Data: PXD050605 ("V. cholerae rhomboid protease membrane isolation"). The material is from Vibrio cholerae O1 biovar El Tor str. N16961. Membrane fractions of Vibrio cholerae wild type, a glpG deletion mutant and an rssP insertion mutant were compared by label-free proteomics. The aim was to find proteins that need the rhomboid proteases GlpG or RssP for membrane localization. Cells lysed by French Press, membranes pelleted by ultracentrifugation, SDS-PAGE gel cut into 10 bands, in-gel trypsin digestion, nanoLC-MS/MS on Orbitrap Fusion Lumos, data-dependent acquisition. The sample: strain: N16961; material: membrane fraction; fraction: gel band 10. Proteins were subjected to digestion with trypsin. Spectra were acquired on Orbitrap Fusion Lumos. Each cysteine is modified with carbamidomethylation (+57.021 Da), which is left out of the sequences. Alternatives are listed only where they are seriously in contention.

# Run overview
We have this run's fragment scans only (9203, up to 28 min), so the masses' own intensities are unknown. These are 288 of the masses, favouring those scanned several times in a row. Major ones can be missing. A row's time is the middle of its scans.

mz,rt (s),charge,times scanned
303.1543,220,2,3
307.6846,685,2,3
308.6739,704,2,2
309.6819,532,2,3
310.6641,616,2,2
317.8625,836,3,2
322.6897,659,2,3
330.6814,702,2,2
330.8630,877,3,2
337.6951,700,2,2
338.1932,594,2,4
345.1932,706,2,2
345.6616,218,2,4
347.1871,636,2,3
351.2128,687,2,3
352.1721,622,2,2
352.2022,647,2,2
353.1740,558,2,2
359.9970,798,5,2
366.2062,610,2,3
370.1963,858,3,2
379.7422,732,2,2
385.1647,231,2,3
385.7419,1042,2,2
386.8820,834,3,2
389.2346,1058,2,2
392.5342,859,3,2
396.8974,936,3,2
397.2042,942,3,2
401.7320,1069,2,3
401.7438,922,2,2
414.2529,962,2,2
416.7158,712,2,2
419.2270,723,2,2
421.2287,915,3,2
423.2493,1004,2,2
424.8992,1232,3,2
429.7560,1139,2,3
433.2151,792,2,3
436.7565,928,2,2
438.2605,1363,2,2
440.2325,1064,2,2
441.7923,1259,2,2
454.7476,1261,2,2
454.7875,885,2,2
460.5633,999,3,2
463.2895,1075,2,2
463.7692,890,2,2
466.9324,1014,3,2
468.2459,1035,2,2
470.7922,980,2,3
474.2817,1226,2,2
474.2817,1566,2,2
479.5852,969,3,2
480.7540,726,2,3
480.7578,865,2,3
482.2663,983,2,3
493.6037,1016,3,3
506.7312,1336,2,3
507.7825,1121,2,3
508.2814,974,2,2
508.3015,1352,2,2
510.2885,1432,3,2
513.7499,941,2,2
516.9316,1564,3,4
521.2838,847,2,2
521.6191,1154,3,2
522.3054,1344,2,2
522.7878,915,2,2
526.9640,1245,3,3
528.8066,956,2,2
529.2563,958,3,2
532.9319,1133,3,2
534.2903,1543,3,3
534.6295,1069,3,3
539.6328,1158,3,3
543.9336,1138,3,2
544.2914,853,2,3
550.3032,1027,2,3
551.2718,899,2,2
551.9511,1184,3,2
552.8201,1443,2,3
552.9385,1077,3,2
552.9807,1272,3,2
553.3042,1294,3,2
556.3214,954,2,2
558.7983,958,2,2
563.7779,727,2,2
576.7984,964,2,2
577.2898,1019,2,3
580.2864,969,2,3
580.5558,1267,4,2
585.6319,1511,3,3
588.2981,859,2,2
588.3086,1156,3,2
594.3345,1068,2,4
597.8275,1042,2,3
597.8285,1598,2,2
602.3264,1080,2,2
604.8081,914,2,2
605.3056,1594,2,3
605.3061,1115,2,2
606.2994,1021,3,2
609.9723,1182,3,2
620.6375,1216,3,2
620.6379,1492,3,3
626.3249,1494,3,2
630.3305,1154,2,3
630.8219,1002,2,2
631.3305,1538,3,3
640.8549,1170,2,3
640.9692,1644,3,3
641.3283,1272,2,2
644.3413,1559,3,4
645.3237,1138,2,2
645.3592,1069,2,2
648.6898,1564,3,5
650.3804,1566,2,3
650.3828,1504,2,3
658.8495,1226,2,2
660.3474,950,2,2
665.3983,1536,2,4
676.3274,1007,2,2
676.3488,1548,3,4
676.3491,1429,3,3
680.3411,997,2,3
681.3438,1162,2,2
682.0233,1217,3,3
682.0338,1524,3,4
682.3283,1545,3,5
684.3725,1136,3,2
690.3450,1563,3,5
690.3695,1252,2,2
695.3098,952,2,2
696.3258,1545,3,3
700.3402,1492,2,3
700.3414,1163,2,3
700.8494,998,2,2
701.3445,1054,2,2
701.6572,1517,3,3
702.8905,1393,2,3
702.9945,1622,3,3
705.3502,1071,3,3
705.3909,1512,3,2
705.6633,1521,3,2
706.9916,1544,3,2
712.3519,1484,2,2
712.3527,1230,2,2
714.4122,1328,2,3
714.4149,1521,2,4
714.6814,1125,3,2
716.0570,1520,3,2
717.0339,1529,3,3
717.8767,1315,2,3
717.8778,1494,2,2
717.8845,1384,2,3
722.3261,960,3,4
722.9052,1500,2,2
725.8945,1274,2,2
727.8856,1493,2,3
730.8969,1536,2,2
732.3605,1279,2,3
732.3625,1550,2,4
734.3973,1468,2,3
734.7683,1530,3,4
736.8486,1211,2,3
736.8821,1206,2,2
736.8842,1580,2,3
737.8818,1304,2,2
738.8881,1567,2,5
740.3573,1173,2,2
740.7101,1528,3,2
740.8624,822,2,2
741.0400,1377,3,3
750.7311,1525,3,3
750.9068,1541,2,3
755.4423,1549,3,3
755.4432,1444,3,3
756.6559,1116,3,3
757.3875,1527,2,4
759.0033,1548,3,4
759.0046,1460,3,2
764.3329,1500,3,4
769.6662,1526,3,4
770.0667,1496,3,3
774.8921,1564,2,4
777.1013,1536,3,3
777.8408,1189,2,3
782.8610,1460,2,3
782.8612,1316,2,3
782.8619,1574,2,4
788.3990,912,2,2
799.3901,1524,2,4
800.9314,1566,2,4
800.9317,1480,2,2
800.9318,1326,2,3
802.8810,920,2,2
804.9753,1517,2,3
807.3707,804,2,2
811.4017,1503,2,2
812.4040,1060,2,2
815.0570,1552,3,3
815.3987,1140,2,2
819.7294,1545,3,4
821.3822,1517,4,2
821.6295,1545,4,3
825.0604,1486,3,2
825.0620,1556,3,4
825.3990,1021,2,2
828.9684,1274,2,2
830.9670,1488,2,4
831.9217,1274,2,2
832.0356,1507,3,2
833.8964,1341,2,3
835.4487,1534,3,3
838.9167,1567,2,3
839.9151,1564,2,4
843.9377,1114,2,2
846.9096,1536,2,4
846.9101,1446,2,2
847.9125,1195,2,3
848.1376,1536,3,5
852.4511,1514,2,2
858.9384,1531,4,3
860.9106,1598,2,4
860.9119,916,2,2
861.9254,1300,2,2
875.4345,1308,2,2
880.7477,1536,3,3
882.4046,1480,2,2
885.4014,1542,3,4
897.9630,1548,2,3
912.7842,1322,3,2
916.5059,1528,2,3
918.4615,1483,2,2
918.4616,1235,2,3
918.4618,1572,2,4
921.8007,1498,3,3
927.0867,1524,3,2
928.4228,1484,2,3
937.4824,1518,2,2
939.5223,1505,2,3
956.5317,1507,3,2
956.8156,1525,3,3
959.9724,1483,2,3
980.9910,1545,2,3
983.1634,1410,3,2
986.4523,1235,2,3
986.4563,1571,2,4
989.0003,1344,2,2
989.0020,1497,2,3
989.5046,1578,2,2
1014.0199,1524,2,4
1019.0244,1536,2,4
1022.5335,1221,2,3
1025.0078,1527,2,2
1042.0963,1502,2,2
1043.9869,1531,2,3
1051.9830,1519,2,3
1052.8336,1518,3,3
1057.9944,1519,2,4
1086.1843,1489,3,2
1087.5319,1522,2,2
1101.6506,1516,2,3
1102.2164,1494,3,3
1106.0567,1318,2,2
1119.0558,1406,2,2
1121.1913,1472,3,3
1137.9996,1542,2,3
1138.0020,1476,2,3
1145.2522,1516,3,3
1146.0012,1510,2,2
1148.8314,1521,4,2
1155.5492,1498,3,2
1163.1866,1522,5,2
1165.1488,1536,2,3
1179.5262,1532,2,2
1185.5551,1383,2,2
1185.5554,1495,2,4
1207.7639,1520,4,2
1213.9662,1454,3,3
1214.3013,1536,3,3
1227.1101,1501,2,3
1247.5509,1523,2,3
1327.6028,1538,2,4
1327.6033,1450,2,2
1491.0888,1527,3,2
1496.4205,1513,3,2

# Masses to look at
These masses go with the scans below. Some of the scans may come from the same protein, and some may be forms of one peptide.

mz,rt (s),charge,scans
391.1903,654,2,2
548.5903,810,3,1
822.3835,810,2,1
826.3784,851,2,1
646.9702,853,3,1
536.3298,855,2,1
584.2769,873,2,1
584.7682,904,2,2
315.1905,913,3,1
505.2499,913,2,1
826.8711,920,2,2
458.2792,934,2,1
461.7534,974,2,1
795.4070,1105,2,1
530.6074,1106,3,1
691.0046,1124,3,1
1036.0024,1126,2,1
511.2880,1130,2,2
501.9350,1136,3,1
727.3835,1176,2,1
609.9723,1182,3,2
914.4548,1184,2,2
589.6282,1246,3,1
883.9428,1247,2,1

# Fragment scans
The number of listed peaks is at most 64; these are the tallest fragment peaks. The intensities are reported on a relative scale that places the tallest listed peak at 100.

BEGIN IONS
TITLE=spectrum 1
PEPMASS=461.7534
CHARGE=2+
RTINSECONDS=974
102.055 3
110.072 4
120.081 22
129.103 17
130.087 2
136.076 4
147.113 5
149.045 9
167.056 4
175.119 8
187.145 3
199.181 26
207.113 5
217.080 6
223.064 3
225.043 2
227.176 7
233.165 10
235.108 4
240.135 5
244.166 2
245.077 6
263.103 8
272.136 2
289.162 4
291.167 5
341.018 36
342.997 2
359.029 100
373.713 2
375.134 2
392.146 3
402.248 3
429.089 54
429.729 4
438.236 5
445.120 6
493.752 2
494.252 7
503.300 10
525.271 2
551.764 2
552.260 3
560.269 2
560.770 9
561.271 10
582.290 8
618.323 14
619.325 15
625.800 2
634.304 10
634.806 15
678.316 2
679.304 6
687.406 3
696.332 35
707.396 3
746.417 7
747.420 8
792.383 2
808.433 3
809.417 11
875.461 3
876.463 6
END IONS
Matched peaks:
147.113  y(1)+ +K
291.167  y(3)+ +GS
438.236  y(4)+ +F
525.271  y(5)+ +S
582.290  y(6)+ +G
696.332  y(7)+ +N
809.417  y(8)+ +L
227.176  b(2)+ +LL
129.103  y(1)-H2O+
130.087  y(1)-NH3+
678.316  y(7)-H2O+
679.304  y(7)-NH3+
792.383  y(8)-NH3+
199.181  a(2)+
120.081  Imm-F
Ranking: {"LLNGSFGSK": "near certain, 99%"}
From: Flagellin B (flaB, P0C6C4)
Probably mixed in: IFDEEKDTLNR [z=3] - y(1)+ 175.119, y(2)+ 289.162, y(3)+ 402.248, y(5)+ 618.323, y(6)+ 746.417, y(7)+ 875.461

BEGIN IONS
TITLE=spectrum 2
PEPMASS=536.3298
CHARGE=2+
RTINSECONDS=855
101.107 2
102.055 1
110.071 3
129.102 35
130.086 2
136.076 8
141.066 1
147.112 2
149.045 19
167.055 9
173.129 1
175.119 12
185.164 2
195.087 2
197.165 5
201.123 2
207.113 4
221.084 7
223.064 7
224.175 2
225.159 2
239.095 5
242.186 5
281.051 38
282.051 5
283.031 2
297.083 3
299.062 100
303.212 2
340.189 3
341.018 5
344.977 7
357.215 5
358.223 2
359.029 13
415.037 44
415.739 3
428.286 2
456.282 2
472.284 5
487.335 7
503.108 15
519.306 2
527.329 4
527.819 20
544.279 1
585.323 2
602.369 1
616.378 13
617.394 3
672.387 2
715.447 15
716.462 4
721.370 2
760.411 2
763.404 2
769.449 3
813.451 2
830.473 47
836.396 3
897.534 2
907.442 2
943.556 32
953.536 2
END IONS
Matched peaks:
175.119  y(1)+ +R
303.212  y(2)+ +K
487.335  y(4)+ +AL
616.378  y(5)+ +E
715.447  y(6)+ +V
358.223  y(6)++
830.473  y(7)+ +D
415.739  y(7)++
943.556  y(8)+ +L
472.284  y(8)++
242.186  b(2)+ +KL
357.215  b(3)+ +D
456.282  b(4)+ +V
585.323  b(5)+ +E
769.449  b(7)+ +AL
897.534  b(8)+ +K
813.451  y(7)-NH3+
224.175  b(2)-H2O+
225.159  b(2)-NH3+
340.189  b(3)-NH3+
101.107  a(1)+
428.286  a(4)+
527.329  p-H2O++
527.819  p-NH3++
102.055  Imm-E
Ranking: {"KLDVEALKR": "near certain, 99%"}
From: Catalase-peroxidase (katG, Q9KRS6)

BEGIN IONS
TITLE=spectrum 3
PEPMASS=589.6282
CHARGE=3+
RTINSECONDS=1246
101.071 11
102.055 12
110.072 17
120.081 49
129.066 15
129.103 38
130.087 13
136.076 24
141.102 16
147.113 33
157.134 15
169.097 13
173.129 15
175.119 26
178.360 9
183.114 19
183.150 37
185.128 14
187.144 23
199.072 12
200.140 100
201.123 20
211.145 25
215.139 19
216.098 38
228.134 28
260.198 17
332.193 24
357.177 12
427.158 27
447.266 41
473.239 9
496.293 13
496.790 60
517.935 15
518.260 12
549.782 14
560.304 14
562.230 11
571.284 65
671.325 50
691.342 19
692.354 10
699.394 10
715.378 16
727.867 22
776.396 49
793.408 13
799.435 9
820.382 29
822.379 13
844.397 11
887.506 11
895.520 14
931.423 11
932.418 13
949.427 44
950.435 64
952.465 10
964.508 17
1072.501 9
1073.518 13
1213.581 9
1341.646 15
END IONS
Matched peaks:
147.113  y(1)+ +K
260.198  y(2)+ +L
549.782  y(8)++
1213.581  y(9)+ +D
1341.646  y(11)+ +GA
671.325  y(11)++
727.867  y(12)++ +L
776.396  y(13)++ +P
517.935  y(13)+++
216.098  b(2)+ +TN
129.103  y(1)-H2O+
130.087  y(1)-NH3+
199.072  b(2)-NH3+
357.177  int LGAD
102.055  Imm-E
120.081  Imm-F
136.076  Imm-Y
Ranking: {"TNPLGADFNYREELK": "near certain, 99%"}
From: Catalase-peroxidase (katG, Q9KRS6)

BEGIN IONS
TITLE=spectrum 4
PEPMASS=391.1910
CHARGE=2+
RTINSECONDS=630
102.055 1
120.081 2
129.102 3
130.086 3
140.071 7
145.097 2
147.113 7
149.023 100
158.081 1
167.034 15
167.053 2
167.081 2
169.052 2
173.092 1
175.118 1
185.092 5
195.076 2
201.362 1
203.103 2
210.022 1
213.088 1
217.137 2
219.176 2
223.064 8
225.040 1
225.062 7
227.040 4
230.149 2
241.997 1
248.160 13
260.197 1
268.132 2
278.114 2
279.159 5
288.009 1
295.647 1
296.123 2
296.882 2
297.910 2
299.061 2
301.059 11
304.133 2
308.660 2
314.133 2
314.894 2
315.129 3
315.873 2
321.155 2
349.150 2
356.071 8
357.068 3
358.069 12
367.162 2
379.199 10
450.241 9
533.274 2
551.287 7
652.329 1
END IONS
Matched peaks:
147.113  y(1)+ +K
248.160  y(2)+ +T
379.199  y(3)+ +M
450.241  y(4)+ +A
551.287  y(5)+ +T
652.329  y(6)+ +T
129.102  y(1)-H2O+
130.086  y(1)-NH3+
230.149  y(2)-H2O+
533.274  y(5)-H2O+
213.088  b(2)-H2O+
314.133  b(3)-H2O+
102.055  a(1)+
203.103  a(2)+
304.133  int TAM
Ranking: {"ETTAMTK": "near certain, 99%"}
From: Flagellin B (flaB, P0C6C4)

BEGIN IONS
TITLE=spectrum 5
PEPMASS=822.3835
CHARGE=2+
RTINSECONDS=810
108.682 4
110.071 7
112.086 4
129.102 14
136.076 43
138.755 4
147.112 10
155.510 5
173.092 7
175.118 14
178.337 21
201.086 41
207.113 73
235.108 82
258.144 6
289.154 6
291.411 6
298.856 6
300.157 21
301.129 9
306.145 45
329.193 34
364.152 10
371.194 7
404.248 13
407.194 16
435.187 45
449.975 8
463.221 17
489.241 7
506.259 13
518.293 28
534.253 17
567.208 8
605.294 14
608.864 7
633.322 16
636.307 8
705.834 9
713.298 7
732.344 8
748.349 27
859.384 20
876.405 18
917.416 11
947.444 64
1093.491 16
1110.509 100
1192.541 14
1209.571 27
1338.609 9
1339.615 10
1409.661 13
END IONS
Matched peaks:
147.112  y(1)+ +K
404.248  y(3)+ +KE
518.293  y(4)+ +N
633.322  y(5)+ +D
748.349  y(6)+ +D
876.405  y(7)+ +Q
947.444  y(8)+ +A
1110.509  y(9)+ +Y
1209.571  y(10)+ +V
605.294  y(10)++
1338.609  y(11)+ +E
1409.661  y(12)+ +A
235.108  b(2)+ +AY
306.145  b(3)+ +A
435.187  b(4)+ +E
534.253  b(5)+ +V
129.102  y(1)-H2O+
258.144  y(2)-H2O+
859.384  y(7)-NH3+
1093.491  y(9)-NH3+
1192.541  y(10)-NH3+
207.113  a(2)+
407.194  a(4)+
506.259  a(5)+
173.092  int AE-CO
201.086  int AE
300.157  int AEV
364.152  int YAE
463.221  int YAEV
136.076  Imm-Y
1339.615  y(11)+ M+1
Ranking: {"AYAEVYAQDDNKEK": "near certain, 99%"}
From: Catalase-peroxidase (katG, Q9KRS6)

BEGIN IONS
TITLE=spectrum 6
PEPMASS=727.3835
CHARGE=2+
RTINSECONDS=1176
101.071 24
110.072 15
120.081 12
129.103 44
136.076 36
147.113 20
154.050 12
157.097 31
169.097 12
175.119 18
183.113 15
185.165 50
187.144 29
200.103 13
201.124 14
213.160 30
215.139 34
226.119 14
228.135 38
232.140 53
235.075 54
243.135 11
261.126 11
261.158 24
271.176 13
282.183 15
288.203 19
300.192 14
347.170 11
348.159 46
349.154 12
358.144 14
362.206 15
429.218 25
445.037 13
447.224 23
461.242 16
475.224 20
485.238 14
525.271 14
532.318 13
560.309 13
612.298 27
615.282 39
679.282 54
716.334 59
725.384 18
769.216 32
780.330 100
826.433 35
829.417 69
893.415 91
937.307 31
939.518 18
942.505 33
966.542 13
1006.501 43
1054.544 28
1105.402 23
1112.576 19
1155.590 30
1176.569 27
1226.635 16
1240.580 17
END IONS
Matched peaks:
147.113  y(1)+ +K
261.158  y(2)+ +N
362.206  y(3)+ +T
525.271  y(4)+ +Y
612.298  y(5)+ +S
725.384  y(6)+ +L
826.433  y(7)+ +T
939.518  y(8)+ +L
1054.544  y(9)+ +D
1155.590  y(10)+ +T
1226.635  y(11)+ +A
157.097  b(2)+ +VG
228.135  b(3)+ +A
129.103  a(2)+
200.103  int GAA
136.076  Imm-Y
Ranking: {"VGAATDLTLSYTNK": "near certain, 99%"}
From: Flagellin B (flaB, P0C6C4)
Probably mixed in: VLSM[+15.9949]ILTGM[+15.9949]GADGR [z=2] - y(1)+ 175.119, b(2)+ 213.160, y(2)+ 232.140, b(3)+ 300.192, y(3)+ 347.170, y(5)+ 475.224, b(5)+ 560.309, y(7)+ 679.282, y(8)+ 780.330, y(9)+ 893.415, y(10)+ 1006.501

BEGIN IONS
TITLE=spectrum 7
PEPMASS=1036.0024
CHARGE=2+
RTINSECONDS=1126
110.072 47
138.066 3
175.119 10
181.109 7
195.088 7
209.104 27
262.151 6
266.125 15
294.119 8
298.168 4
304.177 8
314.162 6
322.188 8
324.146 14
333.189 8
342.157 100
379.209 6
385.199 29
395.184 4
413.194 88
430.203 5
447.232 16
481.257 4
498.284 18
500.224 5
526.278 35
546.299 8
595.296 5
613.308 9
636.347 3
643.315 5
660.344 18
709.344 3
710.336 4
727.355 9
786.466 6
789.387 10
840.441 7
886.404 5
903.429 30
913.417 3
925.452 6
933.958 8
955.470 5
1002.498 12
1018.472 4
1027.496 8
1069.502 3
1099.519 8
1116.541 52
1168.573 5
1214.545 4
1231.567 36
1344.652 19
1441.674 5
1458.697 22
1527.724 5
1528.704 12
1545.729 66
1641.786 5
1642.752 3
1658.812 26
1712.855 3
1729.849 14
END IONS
Matched peaks:
175.119  y(1)+ +R
262.151  y(2)+ +S
333.189  y(3)+ +A
447.232  y(4)+ +N
546.299  y(5)+ +V
660.344  y(6)+ +N
789.387  y(7)+ +E
903.429  y(8)+ +N
1002.498  y(9)+ +V
1116.541  y(10)+ +N
1231.567  y(11)+ +D
1344.652  y(12)+ +L
1458.697  y(13)+ +N
1545.729  y(14)+ +S
1658.812  y(15)+ +I
1729.849  y(16)+ +A
933.958  y(17)++ +H
342.157  b(3)+ +FGH
413.194  b(4)+ +A
526.278  b(5)+ +I
613.308  b(6)+ +S
727.355  b(7)+ +N
840.441  b(8)+ +L
955.470  b(9)+ +D
1069.502  b(10)+ +N
1168.573  b(11)+ +V
430.203  y(4)-NH3+
643.315  y(6)-NH3+
886.404  y(8)-NH3+
1099.519  y(10)-NH3+
1214.545  y(11)-NH3+
1441.674  y(13)-NH3+
1527.724  y(14)-H2O+
1528.704  y(14)-NH3+
1641.786  y(15)-NH3+
925.452  y(17)-NH3++
324.146  b(3)-H2O+
395.184  b(4)-H2O+
595.296  b(6)-H2O+
709.344  b(7)-H2O+
314.162  a(3)+
385.199  a(4)+
498.284  a(5)+
1027.496  p-NH3++
181.109  int HA-CO
195.088  int GH
209.104  int HA
266.125  int GHA
322.188  int HAI
379.209  int GHAI
110.072  Imm-H
Ranking: {"FGHAISNLDNVNENVNASR": "near certain, 99%"}
From: Flagellin B (flaB, P0C6C4)

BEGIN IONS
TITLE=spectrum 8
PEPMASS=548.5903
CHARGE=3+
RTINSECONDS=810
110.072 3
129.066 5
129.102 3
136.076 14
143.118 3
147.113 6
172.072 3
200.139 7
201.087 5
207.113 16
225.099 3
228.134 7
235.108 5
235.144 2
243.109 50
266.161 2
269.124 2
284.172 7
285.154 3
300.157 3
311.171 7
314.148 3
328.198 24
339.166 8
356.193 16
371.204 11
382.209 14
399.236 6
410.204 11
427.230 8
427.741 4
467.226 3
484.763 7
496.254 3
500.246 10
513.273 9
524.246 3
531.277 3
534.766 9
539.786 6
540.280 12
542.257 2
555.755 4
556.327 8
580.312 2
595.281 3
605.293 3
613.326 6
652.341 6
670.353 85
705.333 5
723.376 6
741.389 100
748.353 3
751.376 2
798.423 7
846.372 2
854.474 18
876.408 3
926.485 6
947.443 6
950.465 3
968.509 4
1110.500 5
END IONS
Same neutral mass as scan 5, at another charge and at about the same time. Recurring here: scan 5's b(2)+, y(1)+, y(6)+, y(7)+, y(8)+, y(9)+ and y(10)++.
Matched peaks:
147.113  y(1)+ +K
748.353  y(6)+
876.408  y(7)+ +Q
947.443  y(8)+ +A
1110.500  y(9)+ +Y
555.755  y(9)++
605.293  y(10)++ +V
705.333  y(12)++ +AE
235.108  b(2)+ +AY
129.102  y(1)-H2O+
207.113  a(2)+
136.076  Imm-Y
Ranking: {"AYAEVYAQDDNKEK": "very likely, 90%"}
From: Catalase-peroxidase (katG, Q9KRS6)
Probably mixed in: AGNLAGLESHK [z=2] - b(2)+ 129.066, b(3)+ 243.109, y(2)+ 284.172, b(4)+ 356.193, y(3)+ 371.204, b(5)+ 427.230, y(4)+ 500.246, y(6)+ 670.353, y(7)+ 741.389, y(8)+ 854.474, b(10)+ 950.465

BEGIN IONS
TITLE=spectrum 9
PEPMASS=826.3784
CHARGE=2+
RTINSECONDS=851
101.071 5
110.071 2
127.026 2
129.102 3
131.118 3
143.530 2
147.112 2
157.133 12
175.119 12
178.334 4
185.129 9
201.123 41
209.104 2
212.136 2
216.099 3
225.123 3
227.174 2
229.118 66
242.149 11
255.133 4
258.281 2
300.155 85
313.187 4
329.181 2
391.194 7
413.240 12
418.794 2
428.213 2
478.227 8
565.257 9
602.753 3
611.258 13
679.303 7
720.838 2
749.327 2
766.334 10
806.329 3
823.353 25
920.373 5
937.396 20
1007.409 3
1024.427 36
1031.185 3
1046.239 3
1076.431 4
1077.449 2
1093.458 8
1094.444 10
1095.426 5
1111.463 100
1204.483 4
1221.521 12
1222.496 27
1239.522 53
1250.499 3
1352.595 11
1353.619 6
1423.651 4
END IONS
Matched peaks:
175.119  y(1)+ +R
391.194  y(3)+ +SE
478.227  y(4)+ +S
565.257  y(5)+ +S
679.303  y(6)+ +N
766.334  y(7)+ +S
823.353  y(8)+ +G
937.396  y(9)+ +N
1024.427  y(10)+ +S
1111.463  y(11)+ +S
1239.522  y(12)+ +Q
1352.595  y(13)+ +L
1423.651  y(14)+ +A
229.118  b(2)+ +DL
300.155  b(3)+ +A
413.240  b(4)+ +L
806.329  y(8)-NH3+
920.373  y(9)-NH3+
1007.409  y(10)-NH3+
1093.458  y(11)-H2O+
1094.444  y(11)-NH3+
1221.521  y(12)-H2O+
1222.496  y(12)-NH3+
611.258  y(12)-H2O++
201.123  a(2)+
157.133  int LA-CO
185.129  int LA
216.099  int QS
242.149  int LQ
313.187  int ALQ
329.181  int LQS
101.071  Imm-Q
Ranking: {"DLALQSSNGSNSSSER": "near certain, 99%"}
From: Flagellin B (flaB, P0C6C4)

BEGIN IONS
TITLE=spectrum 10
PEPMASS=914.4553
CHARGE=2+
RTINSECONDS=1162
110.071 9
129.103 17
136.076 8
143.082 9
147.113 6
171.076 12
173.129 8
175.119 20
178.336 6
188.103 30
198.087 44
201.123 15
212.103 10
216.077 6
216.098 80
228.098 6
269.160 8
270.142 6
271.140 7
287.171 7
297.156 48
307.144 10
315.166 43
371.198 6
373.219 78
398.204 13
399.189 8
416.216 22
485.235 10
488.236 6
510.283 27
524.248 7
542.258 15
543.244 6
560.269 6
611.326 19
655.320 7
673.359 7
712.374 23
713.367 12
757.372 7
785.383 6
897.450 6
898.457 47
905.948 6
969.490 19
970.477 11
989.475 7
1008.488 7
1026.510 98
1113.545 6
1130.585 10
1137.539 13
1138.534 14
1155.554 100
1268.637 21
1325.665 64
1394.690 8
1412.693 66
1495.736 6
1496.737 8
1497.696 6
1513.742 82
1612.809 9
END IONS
Matched peaks:
175.119  y(1)+ +R
373.219  y(3)+ +PT
510.283  y(4)+ +H
611.326  y(5)+ +T
712.374  y(6)+ +T
898.457  y(7)+ +W
969.490  y(8)+ +A
1026.510  y(9)+ +G
1155.554  y(10)+ +E
1268.637  y(11)+ +I
1325.665  y(12)+ +G
1412.693  y(13)+ +S
1513.742  y(14)+ +T
757.372  y(14)++
1612.809  y(15)+ +V
216.098  b(2)+ +NT
315.166  b(3)+ +V
416.216  b(4)+ +T
560.269  b(6)+ +SG
673.359  b(7)+ +I
1137.539  y(10)-H2O+
1138.534  y(10)-NH3+
1394.690  y(13)-H2O+
1495.736  y(14)-H2O+
198.087  b(2)-H2O+
297.156  b(3)-H2O+
398.204  b(4)-H2O+
399.189  b(4)-NH3+
485.235  b(5)-H2O+
542.258  b(6)-H2O+
543.244  b(6)-NH3+
188.103  a(2)+
287.171  a(3)+
905.948  p-NH3++
173.129  int TV-CO
201.123  int TV
110.071  Imm-H
1496.737  y(14)-H2O+ M+1
Ranking: {"NTVTSGIEGAWTTHPTR": "near certain, 99%"}
From: Catalase-peroxidase (katG, Q9KRS6)

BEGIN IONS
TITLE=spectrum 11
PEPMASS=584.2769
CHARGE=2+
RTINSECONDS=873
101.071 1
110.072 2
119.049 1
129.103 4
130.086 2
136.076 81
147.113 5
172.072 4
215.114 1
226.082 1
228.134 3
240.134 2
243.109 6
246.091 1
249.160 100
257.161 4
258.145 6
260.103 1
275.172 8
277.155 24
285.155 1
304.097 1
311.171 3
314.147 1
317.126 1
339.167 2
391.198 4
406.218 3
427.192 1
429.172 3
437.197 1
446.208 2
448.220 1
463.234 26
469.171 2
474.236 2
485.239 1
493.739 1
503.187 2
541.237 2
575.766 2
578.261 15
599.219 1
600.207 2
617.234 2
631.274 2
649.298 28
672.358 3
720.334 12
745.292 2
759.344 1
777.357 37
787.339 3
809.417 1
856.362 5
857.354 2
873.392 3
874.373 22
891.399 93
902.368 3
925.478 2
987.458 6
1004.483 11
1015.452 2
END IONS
Matched peaks:
147.113  y(1)+ +K
275.172  y(2)+ +Q
463.234  y(4)+ +GM
578.261  y(5)+ +D
649.298  y(6)+ +A
720.334  y(7)+ +A
777.357  y(8)+ +G
891.399  y(9)+ +N
446.208  y(9)++
1004.483  y(10)+ +L
277.155  b(2)+ +YL
391.198  b(3)+ +N
448.220  b(4)+ +G
129.103  y(1)-H2O+
130.086  y(1)-NH3+
257.161  y(2)-H2O+
258.145  y(2)-NH3+
759.344  y(8)-H2O+
873.392  y(9)-H2O+
874.373  y(9)-NH3+
437.197  y(9)-H2O++
987.458  y(10)-NH3+
493.739  y(10)-H2O++
249.160  a(2)+
575.766  p-NH3++
172.072  int NG
228.134  int LN
243.109  int NGA
285.155  int LNG
304.097  int DGM
314.147  int NGAA
317.126  int GMQ
101.071  Imm-Q
136.076  Imm-Y
Ranking: {"YLNGAADGMQK": "near certain, 99%"}
From: Flagellin B (flaB, P0C6C4)

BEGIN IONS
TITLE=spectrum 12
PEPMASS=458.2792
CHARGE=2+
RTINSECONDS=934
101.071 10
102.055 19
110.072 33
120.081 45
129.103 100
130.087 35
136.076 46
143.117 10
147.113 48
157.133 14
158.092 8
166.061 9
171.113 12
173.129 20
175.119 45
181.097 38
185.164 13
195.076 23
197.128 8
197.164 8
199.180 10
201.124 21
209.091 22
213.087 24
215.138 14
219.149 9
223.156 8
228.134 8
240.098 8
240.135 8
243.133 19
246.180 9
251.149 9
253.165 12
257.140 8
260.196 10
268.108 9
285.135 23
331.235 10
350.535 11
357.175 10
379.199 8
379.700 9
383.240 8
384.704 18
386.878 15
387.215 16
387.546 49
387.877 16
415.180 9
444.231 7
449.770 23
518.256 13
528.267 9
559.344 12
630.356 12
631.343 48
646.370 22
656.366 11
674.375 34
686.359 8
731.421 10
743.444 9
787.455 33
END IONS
Against scan 2, this peptide measures about 156.10 Da lighter. Moved by the same mass: scan 2's y(2)+ to 147.113 (y(1)+ here), y(4)+ to 331.235 (y(3)+ here), y(6)+ to 559.344 (y(5)+ here), y(7)+ to 674.375 (y(6)+ here), y(8)+ to 787.455 (y(7)+ here).
Matched peaks:
147.113  y(1)+ +K
260.196  y(2)+ +L
331.235  y(3)+ +A
559.344  y(5)+ +VE
674.375  y(6)+ +D
787.455  y(7)+ +L
656.366  b(6)+
129.103  y(1)-H2O+
130.087  y(1)-NH3+
449.770  p-NH3++
102.055  Imm-E
Ranking: {"KLDVEALK": "near certain, 99%"}
From: Catalase-peroxidase (katG, Q9KRS6)

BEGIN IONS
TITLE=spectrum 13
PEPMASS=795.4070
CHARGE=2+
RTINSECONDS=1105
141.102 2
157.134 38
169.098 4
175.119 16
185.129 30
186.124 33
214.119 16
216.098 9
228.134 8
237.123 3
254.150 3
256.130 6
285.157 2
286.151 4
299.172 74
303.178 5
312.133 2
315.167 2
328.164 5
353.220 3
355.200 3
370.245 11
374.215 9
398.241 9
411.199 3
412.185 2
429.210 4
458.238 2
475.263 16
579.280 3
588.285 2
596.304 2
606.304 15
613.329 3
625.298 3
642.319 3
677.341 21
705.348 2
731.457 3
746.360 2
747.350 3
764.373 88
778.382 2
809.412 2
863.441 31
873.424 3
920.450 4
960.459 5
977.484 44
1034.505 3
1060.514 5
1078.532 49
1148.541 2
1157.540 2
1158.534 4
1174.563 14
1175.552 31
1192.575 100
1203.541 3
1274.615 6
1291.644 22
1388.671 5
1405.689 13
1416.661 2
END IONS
Matched peaks:
175.119  y(1)+ +R
303.178  y(2)+ +Q
374.215  y(3)+ +A
475.263  y(4)+ +T
606.304  y(5)+ +M
677.341  y(6)+ +A
764.373  y(7)+ +S
863.441  y(8)+ +V
977.484  y(9)+ +N
1078.532  y(10)+ +T
1192.575  y(11)+ +N
1291.644  y(12)+ +V
1405.689  y(13)+ +N
185.129  b(2)+ +AI
299.172  b(3)+ +N
398.241  b(4)+ +V
613.329  b(6)+ +NT
286.151  y(2)-NH3+
458.238  y(4)-NH3+
746.360  y(7)-H2O+
747.350  y(7)-NH3+
960.459  y(9)-NH3+
1060.514  y(10)-H2O+
1174.563  y(11)-H2O+
1175.552  y(11)-NH3+
1274.615  y(12)-NH3+
1388.671  y(13)-NH3+
596.304  b(6)-NH3+
809.412  b(8)-NH3+
157.134  a(2)+
370.245  a(4)+
186.124  int NV-CO
214.119  int NV
216.098  int NT
228.134  int IN
315.167  int VNT
328.164  int NVN
429.210  int NVNT
Ranking: {"AINVNTNVSAMTAQR": "near certain, 99%"}
From: Flagellin B (flaB, P0C6C4)

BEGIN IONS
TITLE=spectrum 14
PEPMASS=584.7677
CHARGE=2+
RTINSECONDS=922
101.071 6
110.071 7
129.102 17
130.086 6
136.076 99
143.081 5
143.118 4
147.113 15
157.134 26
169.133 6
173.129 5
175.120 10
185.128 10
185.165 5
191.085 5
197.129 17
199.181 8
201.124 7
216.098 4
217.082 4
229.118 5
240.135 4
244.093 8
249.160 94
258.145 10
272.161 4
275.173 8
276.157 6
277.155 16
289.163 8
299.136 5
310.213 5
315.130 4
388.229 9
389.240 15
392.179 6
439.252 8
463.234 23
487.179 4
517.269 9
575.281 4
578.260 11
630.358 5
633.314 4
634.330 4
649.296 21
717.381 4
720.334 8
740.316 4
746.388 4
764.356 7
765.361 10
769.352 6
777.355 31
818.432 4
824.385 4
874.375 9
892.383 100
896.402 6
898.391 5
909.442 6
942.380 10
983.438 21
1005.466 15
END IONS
Relative to scan 11, this peptide measures about 0.98 Da heavier. The peaks in common include that scan's b(2)+, y(1)+, y(2)+, y(4)+, y(5)+, y(6)+, y(7)+ and y(8)+. Shifted by that mass: scan 11's b(3)+ to 392.179, y(9)+ to 892.383, y(10)+ to 1005.466.
Matched peaks:
147.113  y(1)+ +K
275.173  y(2)+ +Q
463.234  y(4)+ +GM
578.260  y(5)+ +D
649.296  y(6)+ +A
720.334  y(7)+ +A
777.355  y(8)+ +G
892.383  y(9)+ +N[+0.9840]
1005.466  y(10)+ +L
277.155  b(2)+ +YL
392.179  b(3)+ +N[+0.9840]
129.102  y(1)-H2O+
130.086  y(1)-NH3+
258.145  y(2)-NH3+
874.375  y(9)-H2O+
249.160  a(2)+
143.081  int AA
201.124  int LN[+0.9840]-CO
229.118  int LN[+0.9840]
244.093  int N[+0.9840]GA
315.130  int N[+0.9840]GAA
101.071  Imm-Q
136.076  Imm-Y
Ranking: {"YLN[+0.9840]GAADGMQK": "near certain, 99%"}
From: Flagellin B (flaB, P0C6C4)

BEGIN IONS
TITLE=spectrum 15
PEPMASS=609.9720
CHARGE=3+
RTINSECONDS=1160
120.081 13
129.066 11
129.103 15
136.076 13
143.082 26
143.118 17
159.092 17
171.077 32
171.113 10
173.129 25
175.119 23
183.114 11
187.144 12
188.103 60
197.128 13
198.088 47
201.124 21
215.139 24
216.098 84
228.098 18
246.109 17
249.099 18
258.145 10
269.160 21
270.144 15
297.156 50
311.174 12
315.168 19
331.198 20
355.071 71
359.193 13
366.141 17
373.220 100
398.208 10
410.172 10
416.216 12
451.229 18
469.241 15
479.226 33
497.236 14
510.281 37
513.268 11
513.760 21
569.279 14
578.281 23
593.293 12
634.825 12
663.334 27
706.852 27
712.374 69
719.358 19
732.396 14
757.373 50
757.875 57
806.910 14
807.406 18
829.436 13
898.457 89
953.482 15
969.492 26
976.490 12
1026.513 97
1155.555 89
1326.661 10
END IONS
The same neutral mass as scan 10, at another charge and at about the same time. Recurring here: that scan's y(3)+, y(4)+, y(6)+, y(7)+, y(8)+, y(9)+, y(10)+ and y(14)++.
Matched peaks:
175.119  y(1)+ +R
373.220  y(3)+ +PT
510.281  y(4)+ +H
712.374  y(6)+ +TT
898.457  y(7)+ +W
969.492  y(8)+ +A
1026.513  y(9)+ +G
513.760  y(9)++
1155.555  y(10)+ +E
578.281  y(10)++
634.825  y(11)++ +I
663.334  y(12)++ +G
706.852  y(13)++ +S
757.373  y(14)++ +T
806.910  y(15)++ +V
216.098  b(2)+ +NT
315.168  b(3)+ +V
416.216  b(4)+ +T
569.279  y(10)-H2O++
198.088  b(2)-H2O+
297.156  b(3)-H2O+
398.208  b(4)-H2O+
188.103  a(2)+
129.066  int GA
143.118  int GI-CO
171.113  int GI
173.129  int TV-CO
183.114  int TV-H2O
201.124  int TV
228.098  int TSG-H2O
246.109  int TSG
258.145  int SGI
359.193  int TSGI
159.092  Imm-W
757.875  y(14)++ M+1
807.406  y(15)++ M+1
Ranking: {"NTVTSGIEGAWTTHPTR": "near certain, 99%"}
From: Catalase-peroxidase (katG, Q9KRS6)

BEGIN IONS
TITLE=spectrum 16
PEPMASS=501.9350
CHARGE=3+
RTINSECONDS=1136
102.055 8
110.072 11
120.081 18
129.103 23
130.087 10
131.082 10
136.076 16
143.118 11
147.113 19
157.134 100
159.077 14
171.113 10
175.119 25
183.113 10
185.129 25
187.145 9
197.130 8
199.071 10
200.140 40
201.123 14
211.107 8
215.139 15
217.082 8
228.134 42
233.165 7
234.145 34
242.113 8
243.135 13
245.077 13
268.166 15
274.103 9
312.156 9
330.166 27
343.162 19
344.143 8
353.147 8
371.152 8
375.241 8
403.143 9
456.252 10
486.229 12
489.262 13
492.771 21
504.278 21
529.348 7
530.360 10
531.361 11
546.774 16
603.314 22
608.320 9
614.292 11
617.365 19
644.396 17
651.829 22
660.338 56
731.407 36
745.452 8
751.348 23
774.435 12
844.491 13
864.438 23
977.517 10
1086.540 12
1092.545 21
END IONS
Matched peaks:
147.113  y(1)+ +K
234.145  y(2)+ +S
486.229  y(4)+ +HD
614.292  y(5)+ +Q
751.348  y(6)+ +H
864.438  y(7)+ +L
977.517  y(8)+ +I
489.262  y(8)++
1092.545  y(9)+ +D
546.774  y(9)++
603.314  y(10)++ +L
660.338  y(11)++ +N
185.129  b(2)+ +AL
129.103  y(1)-H2O+
130.087  y(1)-NH3+
651.829  y(11)-NH3++
157.134  a(2)+
343.162  int NLD
110.072  Imm-H
Ranking: {"ALNLDILHQHDSK": "near certain, 99%"}
From: Catalase-peroxidase (katG, Q9KRS6)

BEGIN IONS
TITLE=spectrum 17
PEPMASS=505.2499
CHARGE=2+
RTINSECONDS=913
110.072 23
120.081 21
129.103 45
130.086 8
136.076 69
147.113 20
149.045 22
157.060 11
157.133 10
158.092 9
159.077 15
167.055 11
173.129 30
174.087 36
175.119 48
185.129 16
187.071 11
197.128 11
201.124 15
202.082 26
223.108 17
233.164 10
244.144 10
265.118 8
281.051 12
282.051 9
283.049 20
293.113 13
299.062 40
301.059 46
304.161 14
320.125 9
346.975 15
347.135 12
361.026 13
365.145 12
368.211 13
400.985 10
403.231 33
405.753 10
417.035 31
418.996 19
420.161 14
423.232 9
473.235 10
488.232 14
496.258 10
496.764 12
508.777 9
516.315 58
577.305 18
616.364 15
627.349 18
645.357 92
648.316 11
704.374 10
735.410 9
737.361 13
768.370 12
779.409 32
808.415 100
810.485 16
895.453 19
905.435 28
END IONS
Matched peaks:
175.119  y(1)+ +R
304.161  y(2)+ +E
403.231  y(3)+ +V
516.315  y(4)+ +I
645.357  y(5)+ +E
808.415  y(6)+ +Y
895.453  y(7)+ +S
202.082  b(2)+ +NS
365.145  b(3)+ +Y
158.092  y(1)-NH3+
627.349  y(5)-H2O+
347.135  b(3)-H2O+
174.087  a(2)+
265.118  int YE-CO
293.113  int YE
136.076  Imm-Y
Ranking: {"NSYEIVER": "near certain, 99%"}
From: Catalase-peroxidase (katG, Q9KRS6)

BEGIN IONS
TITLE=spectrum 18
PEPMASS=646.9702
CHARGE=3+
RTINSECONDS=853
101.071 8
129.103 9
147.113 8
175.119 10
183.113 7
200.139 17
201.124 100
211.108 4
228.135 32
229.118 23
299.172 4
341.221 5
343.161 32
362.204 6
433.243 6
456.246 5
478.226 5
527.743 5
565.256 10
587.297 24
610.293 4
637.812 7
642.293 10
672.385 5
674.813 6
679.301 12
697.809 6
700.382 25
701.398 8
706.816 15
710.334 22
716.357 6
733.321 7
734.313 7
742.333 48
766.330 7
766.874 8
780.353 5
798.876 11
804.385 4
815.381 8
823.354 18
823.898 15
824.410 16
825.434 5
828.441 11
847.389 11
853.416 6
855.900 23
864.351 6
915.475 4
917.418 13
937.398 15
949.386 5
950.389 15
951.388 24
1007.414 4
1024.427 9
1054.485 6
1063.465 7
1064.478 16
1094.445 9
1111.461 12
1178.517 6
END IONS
Compared with scan 9, the neutral mass is about 287.15 Da heavier. Recurring here: that scan's y(4)+, y(5)+, y(6)+, y(7)+, y(8)+, y(9)+, y(10)+ and y(11)+. Moved by the same mass: scan 9's b(3)+ to 587.297 (b(5)+ here), b(4)+ to 700.382 (b(6)+ here).
Matched peaks:
175.119  y(1)+ +R
478.226  y(4)+ +SSE
565.256  y(5)+ +S
679.301  y(6)+ +N
766.330  y(7)+ +S
823.354  y(8)+ +G
937.398  y(9)+ +N
1024.427  y(10)+ +S
1111.461  y(11)+ +S
587.297  b(5)+
700.382  b(6)+ +L
828.441  b(7)+ +Q
915.475  b(8)+ +S
1094.445  y(11)-NH3+
672.385  a(6)+
101.071  Imm-Q
Ranking: {"MRDLALQSSNGSNSSSER": "near certain, 99%"}
From: Flagellin B (flaB, P0C6C4)

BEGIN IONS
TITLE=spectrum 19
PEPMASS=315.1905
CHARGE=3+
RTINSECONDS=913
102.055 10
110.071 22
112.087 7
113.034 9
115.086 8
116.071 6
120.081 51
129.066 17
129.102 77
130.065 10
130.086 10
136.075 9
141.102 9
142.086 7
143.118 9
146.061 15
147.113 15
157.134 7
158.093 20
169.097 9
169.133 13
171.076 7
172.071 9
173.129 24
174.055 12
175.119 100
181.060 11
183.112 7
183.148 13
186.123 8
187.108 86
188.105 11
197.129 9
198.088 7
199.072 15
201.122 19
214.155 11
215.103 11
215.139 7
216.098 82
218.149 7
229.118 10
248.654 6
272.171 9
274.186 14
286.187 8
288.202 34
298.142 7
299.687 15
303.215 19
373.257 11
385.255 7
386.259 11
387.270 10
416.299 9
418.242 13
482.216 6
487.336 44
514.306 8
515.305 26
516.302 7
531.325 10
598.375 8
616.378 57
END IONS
Against scan 2, this peptide measures about 128.10 Da lighter. Shared peaks include scan 2's y(1)+, y(2)+, y(4)+ and y(5)+. Shifted by that mass: scan 2's b(3)+ to 229.118 (b(2)+ here).
Matched peaks:
175.119  y(1)+ +R
303.215  y(2)+ +K
416.299  y(3)+ +L
487.336  y(4)+ +A
616.378  y(5)+ +E
229.118  b(2)+ +LD
158.093  y(1)-NH3+
286.187  y(2)-NH3+
299.687  y(5)-H2O++
201.122  a(2)+
102.055  Imm-E
112.087  Imm-R-NH3
Ranking: {"LDVEALKR": "near certain, 99%"}
From: Catalase-peroxidase (katG, Q9KRS6)

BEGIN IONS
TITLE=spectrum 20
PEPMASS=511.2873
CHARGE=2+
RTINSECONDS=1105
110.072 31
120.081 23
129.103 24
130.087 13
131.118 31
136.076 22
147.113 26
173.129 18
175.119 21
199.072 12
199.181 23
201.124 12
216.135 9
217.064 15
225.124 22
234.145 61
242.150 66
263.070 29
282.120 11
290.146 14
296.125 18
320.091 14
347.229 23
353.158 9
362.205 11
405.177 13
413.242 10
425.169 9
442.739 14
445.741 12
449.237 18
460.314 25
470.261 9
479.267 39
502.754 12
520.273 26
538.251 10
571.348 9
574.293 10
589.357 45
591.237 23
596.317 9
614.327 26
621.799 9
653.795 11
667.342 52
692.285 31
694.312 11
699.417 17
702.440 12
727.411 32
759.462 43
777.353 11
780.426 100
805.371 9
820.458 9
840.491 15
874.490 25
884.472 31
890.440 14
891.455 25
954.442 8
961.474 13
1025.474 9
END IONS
Matched peaks:
147.113  y(1)+ +K
362.205  y(3)+ +SQ
449.237  y(4)+ +S
225.124  y(4)++
520.273  y(5)+ +A
667.342  y(6)+ +F
780.426  y(7)+ +L
242.150  b(2)+ +LQ
129.103  y(1)-H2O+
130.087  y(1)-NH3+
891.455  y(8)-NH3+
445.741  y(8)-H2O++
120.081  Imm-F
Ranking: {"LQLFASSQK": "very likely, 95%", "LQLFASQSK": "long shot, 5%"}
These differ by one swap of neighbours.
From: Flagellin B (flaB, P0C6C4)

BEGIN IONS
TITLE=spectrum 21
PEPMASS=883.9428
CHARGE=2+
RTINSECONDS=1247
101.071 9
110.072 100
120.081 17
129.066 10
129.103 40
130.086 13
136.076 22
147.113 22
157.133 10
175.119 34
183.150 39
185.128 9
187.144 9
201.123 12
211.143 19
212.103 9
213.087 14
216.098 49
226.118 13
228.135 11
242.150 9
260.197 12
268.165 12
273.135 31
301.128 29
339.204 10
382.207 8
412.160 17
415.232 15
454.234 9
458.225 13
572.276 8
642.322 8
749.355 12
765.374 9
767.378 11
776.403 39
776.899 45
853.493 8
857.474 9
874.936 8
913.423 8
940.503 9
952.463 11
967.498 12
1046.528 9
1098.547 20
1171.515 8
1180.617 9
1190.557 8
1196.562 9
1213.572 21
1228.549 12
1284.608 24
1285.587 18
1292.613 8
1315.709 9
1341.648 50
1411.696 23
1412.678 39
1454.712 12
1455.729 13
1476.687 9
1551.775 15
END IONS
The same neutral mass as scan 3, in a different charge state and at about the same time. Shared peaks include that scan's b(2)+, y(1)+, y(2)+, y(9)+, y(11)+ and y(13)++.
Matched peaks:
147.113  y(1)+ +K
260.197  y(2)+ +L
1098.547  y(8)+
1213.572  y(9)+ +D
1284.608  y(10)+ +A
1341.648  y(11)+ +G
1454.712  y(12)+ +L
1551.775  y(13)+ +P
776.403  y(13)++
216.098  b(2)+ +TN
129.103  y(1)-H2O+
130.086  y(1)-NH3+
1196.562  y(9)-NH3+
767.378  y(13)-H2O++
913.423  b(9)-NH3+
874.936  p-H2O++
242.150  int LGA
268.165  int PLG
339.204  int PLGA
382.207  int NPLG
120.081  Imm-F
136.076  Imm-Y
776.899  y(13)++ M+1
Ranking: {"TNPLGADFNYREELK": "near certain, 99%"}
From: Catalase-peroxidase (katG, Q9KRS6)

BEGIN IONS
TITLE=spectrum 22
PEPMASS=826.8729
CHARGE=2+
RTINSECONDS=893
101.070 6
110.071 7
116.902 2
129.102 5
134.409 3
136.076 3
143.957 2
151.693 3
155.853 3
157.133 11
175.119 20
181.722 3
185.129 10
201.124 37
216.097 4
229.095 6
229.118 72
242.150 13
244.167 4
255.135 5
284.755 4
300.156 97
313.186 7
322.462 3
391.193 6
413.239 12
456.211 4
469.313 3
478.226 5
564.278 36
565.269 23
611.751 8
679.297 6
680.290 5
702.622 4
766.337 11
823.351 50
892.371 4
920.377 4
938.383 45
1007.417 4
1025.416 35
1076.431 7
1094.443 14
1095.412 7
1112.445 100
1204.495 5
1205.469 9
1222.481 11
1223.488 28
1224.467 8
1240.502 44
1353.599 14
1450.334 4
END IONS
Relative to scan 9, this peptide measures about 0.99 Da heavier. Recurring here: that scan's b(3)+, b(4)+, y(1)+, y(3)+, y(4)+, y(6)+, y(7)+ and y(8)+. Shifted by that mass: scan 9's y(9)+ to 938.383, y(10)+ to 1025.416, y(11)+ to 1112.445, y(12)+ to 1240.502, y(13)+ to 1353.599.
Matched peaks:
175.119  y(1)+ +R
391.193  y(3)+ +SE
478.226  y(4)+ +S
679.297  y(6)+ +NS
766.337  y(7)+ +S
823.351  y(8)+ +G
938.383  y(9)+ +N[+0.9840]
1025.416  y(10)+ +S
1112.445  y(11)+ +S
1240.502  y(12)+ +Q
1353.599  y(13)+ +L
229.118  b(2)+ +DL
300.156  b(3)+ +A
413.239  b(4)+ +L
920.377  y(9)-H2O+
1094.443  y(11)-H2O+
1095.412  y(11)-NH3+
1222.481  y(12)-H2O+
1223.488  y(12)-NH3+
611.751  y(12)-H2O++
201.124  a(2)+
157.133  int LA-CO
185.129  int LA
216.097  int QS
242.150  int LQ
313.186  int ALQ
101.070  Imm-Q
Ranking: {"DLALQSSN[+0.9840]GSNSSSER": "near certain, 99%"}
From: Flagellin B (flaB, P0C6C4)

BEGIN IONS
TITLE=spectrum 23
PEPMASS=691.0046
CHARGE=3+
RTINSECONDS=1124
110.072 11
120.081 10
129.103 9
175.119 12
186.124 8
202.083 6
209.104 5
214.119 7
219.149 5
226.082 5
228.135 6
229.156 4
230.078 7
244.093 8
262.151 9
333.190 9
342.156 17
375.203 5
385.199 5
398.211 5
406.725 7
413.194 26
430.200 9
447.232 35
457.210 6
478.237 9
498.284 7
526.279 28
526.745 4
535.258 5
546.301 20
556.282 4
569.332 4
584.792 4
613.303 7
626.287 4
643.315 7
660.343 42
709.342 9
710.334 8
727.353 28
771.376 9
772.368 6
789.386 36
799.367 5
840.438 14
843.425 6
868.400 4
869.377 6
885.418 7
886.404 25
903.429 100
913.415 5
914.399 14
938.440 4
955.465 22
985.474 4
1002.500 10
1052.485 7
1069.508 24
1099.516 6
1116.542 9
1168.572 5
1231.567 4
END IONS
Same neutral mass as scan 7, in a different charge state and at about the same time. The peaks in common include that scan's y(4)+, y(5)+, y(6)+, y(7)+, y(8)+, y(9)+, y(10)+ and y(11)+.
Matched peaks:
175.119  y(1)+ +R
262.151  y(2)+ +S
333.190  y(3)+ +A
447.232  y(4)+ +N
546.301  y(5)+ +V
660.343  y(6)+ +N
789.386  y(7)+ +E
903.429  y(8)+ +N
1002.500  y(9)+ +V
1116.542  y(10)+ +N
1231.567  y(11)+ +D
342.156  b(3)+ +FGH
413.194  b(4)+ +A
526.279  b(5)+ +I
727.353  b(7)+ +SN
840.438  b(8)+ +L
955.465  b(9)+ +D
478.237  b(9)++
1069.508  b(10)+ +N
535.258  b(10)++
1168.572  b(11)+ +V
584.792  b(11)++
430.200  y(4)-NH3+
643.315  y(6)-NH3+
771.376  y(7)-H2O+
885.418  y(8)-H2O+
886.404  y(8)-NH3+
985.474  y(9)-NH3+
1099.516  y(10)-NH3+
709.342  b(7)-H2O+
710.334  b(7)-NH3+
938.440  b(9)-NH3+
1052.485  b(10)-NH3+
526.745  b(10)-NH3++
385.199  a(4)+
498.284  a(5)+
186.124  int NV-CO
202.083  int SN
209.104  int HA
214.119  int NV
226.082  int NE-H2O
228.135  int NL
230.078  int DN
244.093  int NE
110.072  Imm-H
120.081  Imm-F
Ranking: {"FGHAISNLDNVNENVNASR": "near certain, 99%"}
From: Flagellin B (flaB, P0C6C4)

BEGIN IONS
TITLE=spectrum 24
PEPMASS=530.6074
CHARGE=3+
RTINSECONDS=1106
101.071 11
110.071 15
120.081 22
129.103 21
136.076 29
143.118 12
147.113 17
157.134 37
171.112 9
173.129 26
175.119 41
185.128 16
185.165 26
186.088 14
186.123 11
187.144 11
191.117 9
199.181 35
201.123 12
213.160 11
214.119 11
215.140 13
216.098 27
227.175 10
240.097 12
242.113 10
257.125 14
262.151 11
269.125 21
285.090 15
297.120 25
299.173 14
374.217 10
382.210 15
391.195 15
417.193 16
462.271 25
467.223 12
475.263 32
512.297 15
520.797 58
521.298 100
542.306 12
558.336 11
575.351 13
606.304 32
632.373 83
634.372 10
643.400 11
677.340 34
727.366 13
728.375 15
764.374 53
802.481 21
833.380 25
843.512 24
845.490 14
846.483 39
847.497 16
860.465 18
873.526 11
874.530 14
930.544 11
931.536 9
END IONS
The same neutral mass as scan 13, in a different charge state and at about the same time. The peaks in common include that scan's b(2)+, b(3)+, y(1)+, y(3)+, y(4)+, y(5)+, y(6)+ and y(7)+.
Matched peaks:
175.119  y(1)+ +R
374.217  y(3)+ +AQ
475.263  y(4)+ +T
606.304  y(5)+ +M
677.340  y(6)+ +A
764.374  y(7)+ +S
185.128  b(2)+ +AI
299.173  b(3)+ +N
727.366  b(7)+
157.134  a(2)+
101.071  Imm-Q
Ranking: {"AINVNTNVSAMTAQR": "near certain, 99%"}
From: Flagellin B (flaB, P0C6C4)
Probably mixed in: QGAGLGLSISR [z=2] - b(2)+ 186.088, b(3)+ 257.125, y(2)+ 262.151, y(4)+ 462.271, y(5)+ 575.351, y(6)+ 632.373, y(8)+ 802.481, y(10)+ 930.544

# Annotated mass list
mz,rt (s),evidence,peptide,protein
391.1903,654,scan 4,ETTAMTK,flaB
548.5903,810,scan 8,AYAEVYAQDDNKEK,katG
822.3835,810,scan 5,AYAEVYAQDDNKEK,katG
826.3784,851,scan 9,DLALQSSNGSNSSSER,flaB
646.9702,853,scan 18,MRDLALQSSNGSNSSSER,flaB
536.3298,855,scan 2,KLDVEALKR,katG
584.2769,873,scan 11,YLNGAADGMQK,flaB
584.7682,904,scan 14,YLN[+0.9840]GAADGMQK,flaB
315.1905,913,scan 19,LDVEALKR,katG
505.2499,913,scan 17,NSYEIVER,katG
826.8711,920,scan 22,DLALQSSN[+0.9840]GSNSSSER,flaB
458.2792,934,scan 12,KLDVEALK,katG
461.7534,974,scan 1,LLNGSFGSK,flaB
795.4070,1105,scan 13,AINVNTNVSAMTAQR,flaB
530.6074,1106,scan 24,AINVNTNVSAMTAQR,flaB
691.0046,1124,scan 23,FGHAISNLDNVNENVNASR,flaB
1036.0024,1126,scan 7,FGHAISNLDNVNENVNASR,flaB
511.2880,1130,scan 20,LQLFASSQK,flaB
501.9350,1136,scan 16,ALNLDILHQHDSK,katG
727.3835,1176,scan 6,VGAATDLTLSYTNK,flaB
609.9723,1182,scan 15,NTVTSGIEGAWTTHPTR,katG
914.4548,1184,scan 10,NTVTSGIEGAWTTHPTR,katG
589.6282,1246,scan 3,TNPLGADFNYREELK,katG
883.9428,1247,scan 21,TNPLGADFNYREELK,katG

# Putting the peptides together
- Scans 1, 4, 6, 7, 9, 11, 13, 14, 18, 20, 22, 23 and 24: 9 peptides of Flagellin B (flaB, P0C6C4). These scans cover residues 2-27, 92-109, 137-145, 188-201, 242-250, 314-332 and 343-349 of its 376 residues.
- Scans 2, 3, 5, 8, 10, 12, 15, 16, 17, 19 and 21: 8 peptides of Catalase-peroxidase (katG, Q9KRS6). These scans cover residues 33-69, 308-324, 659-666 and 690-703 of its 724 residues.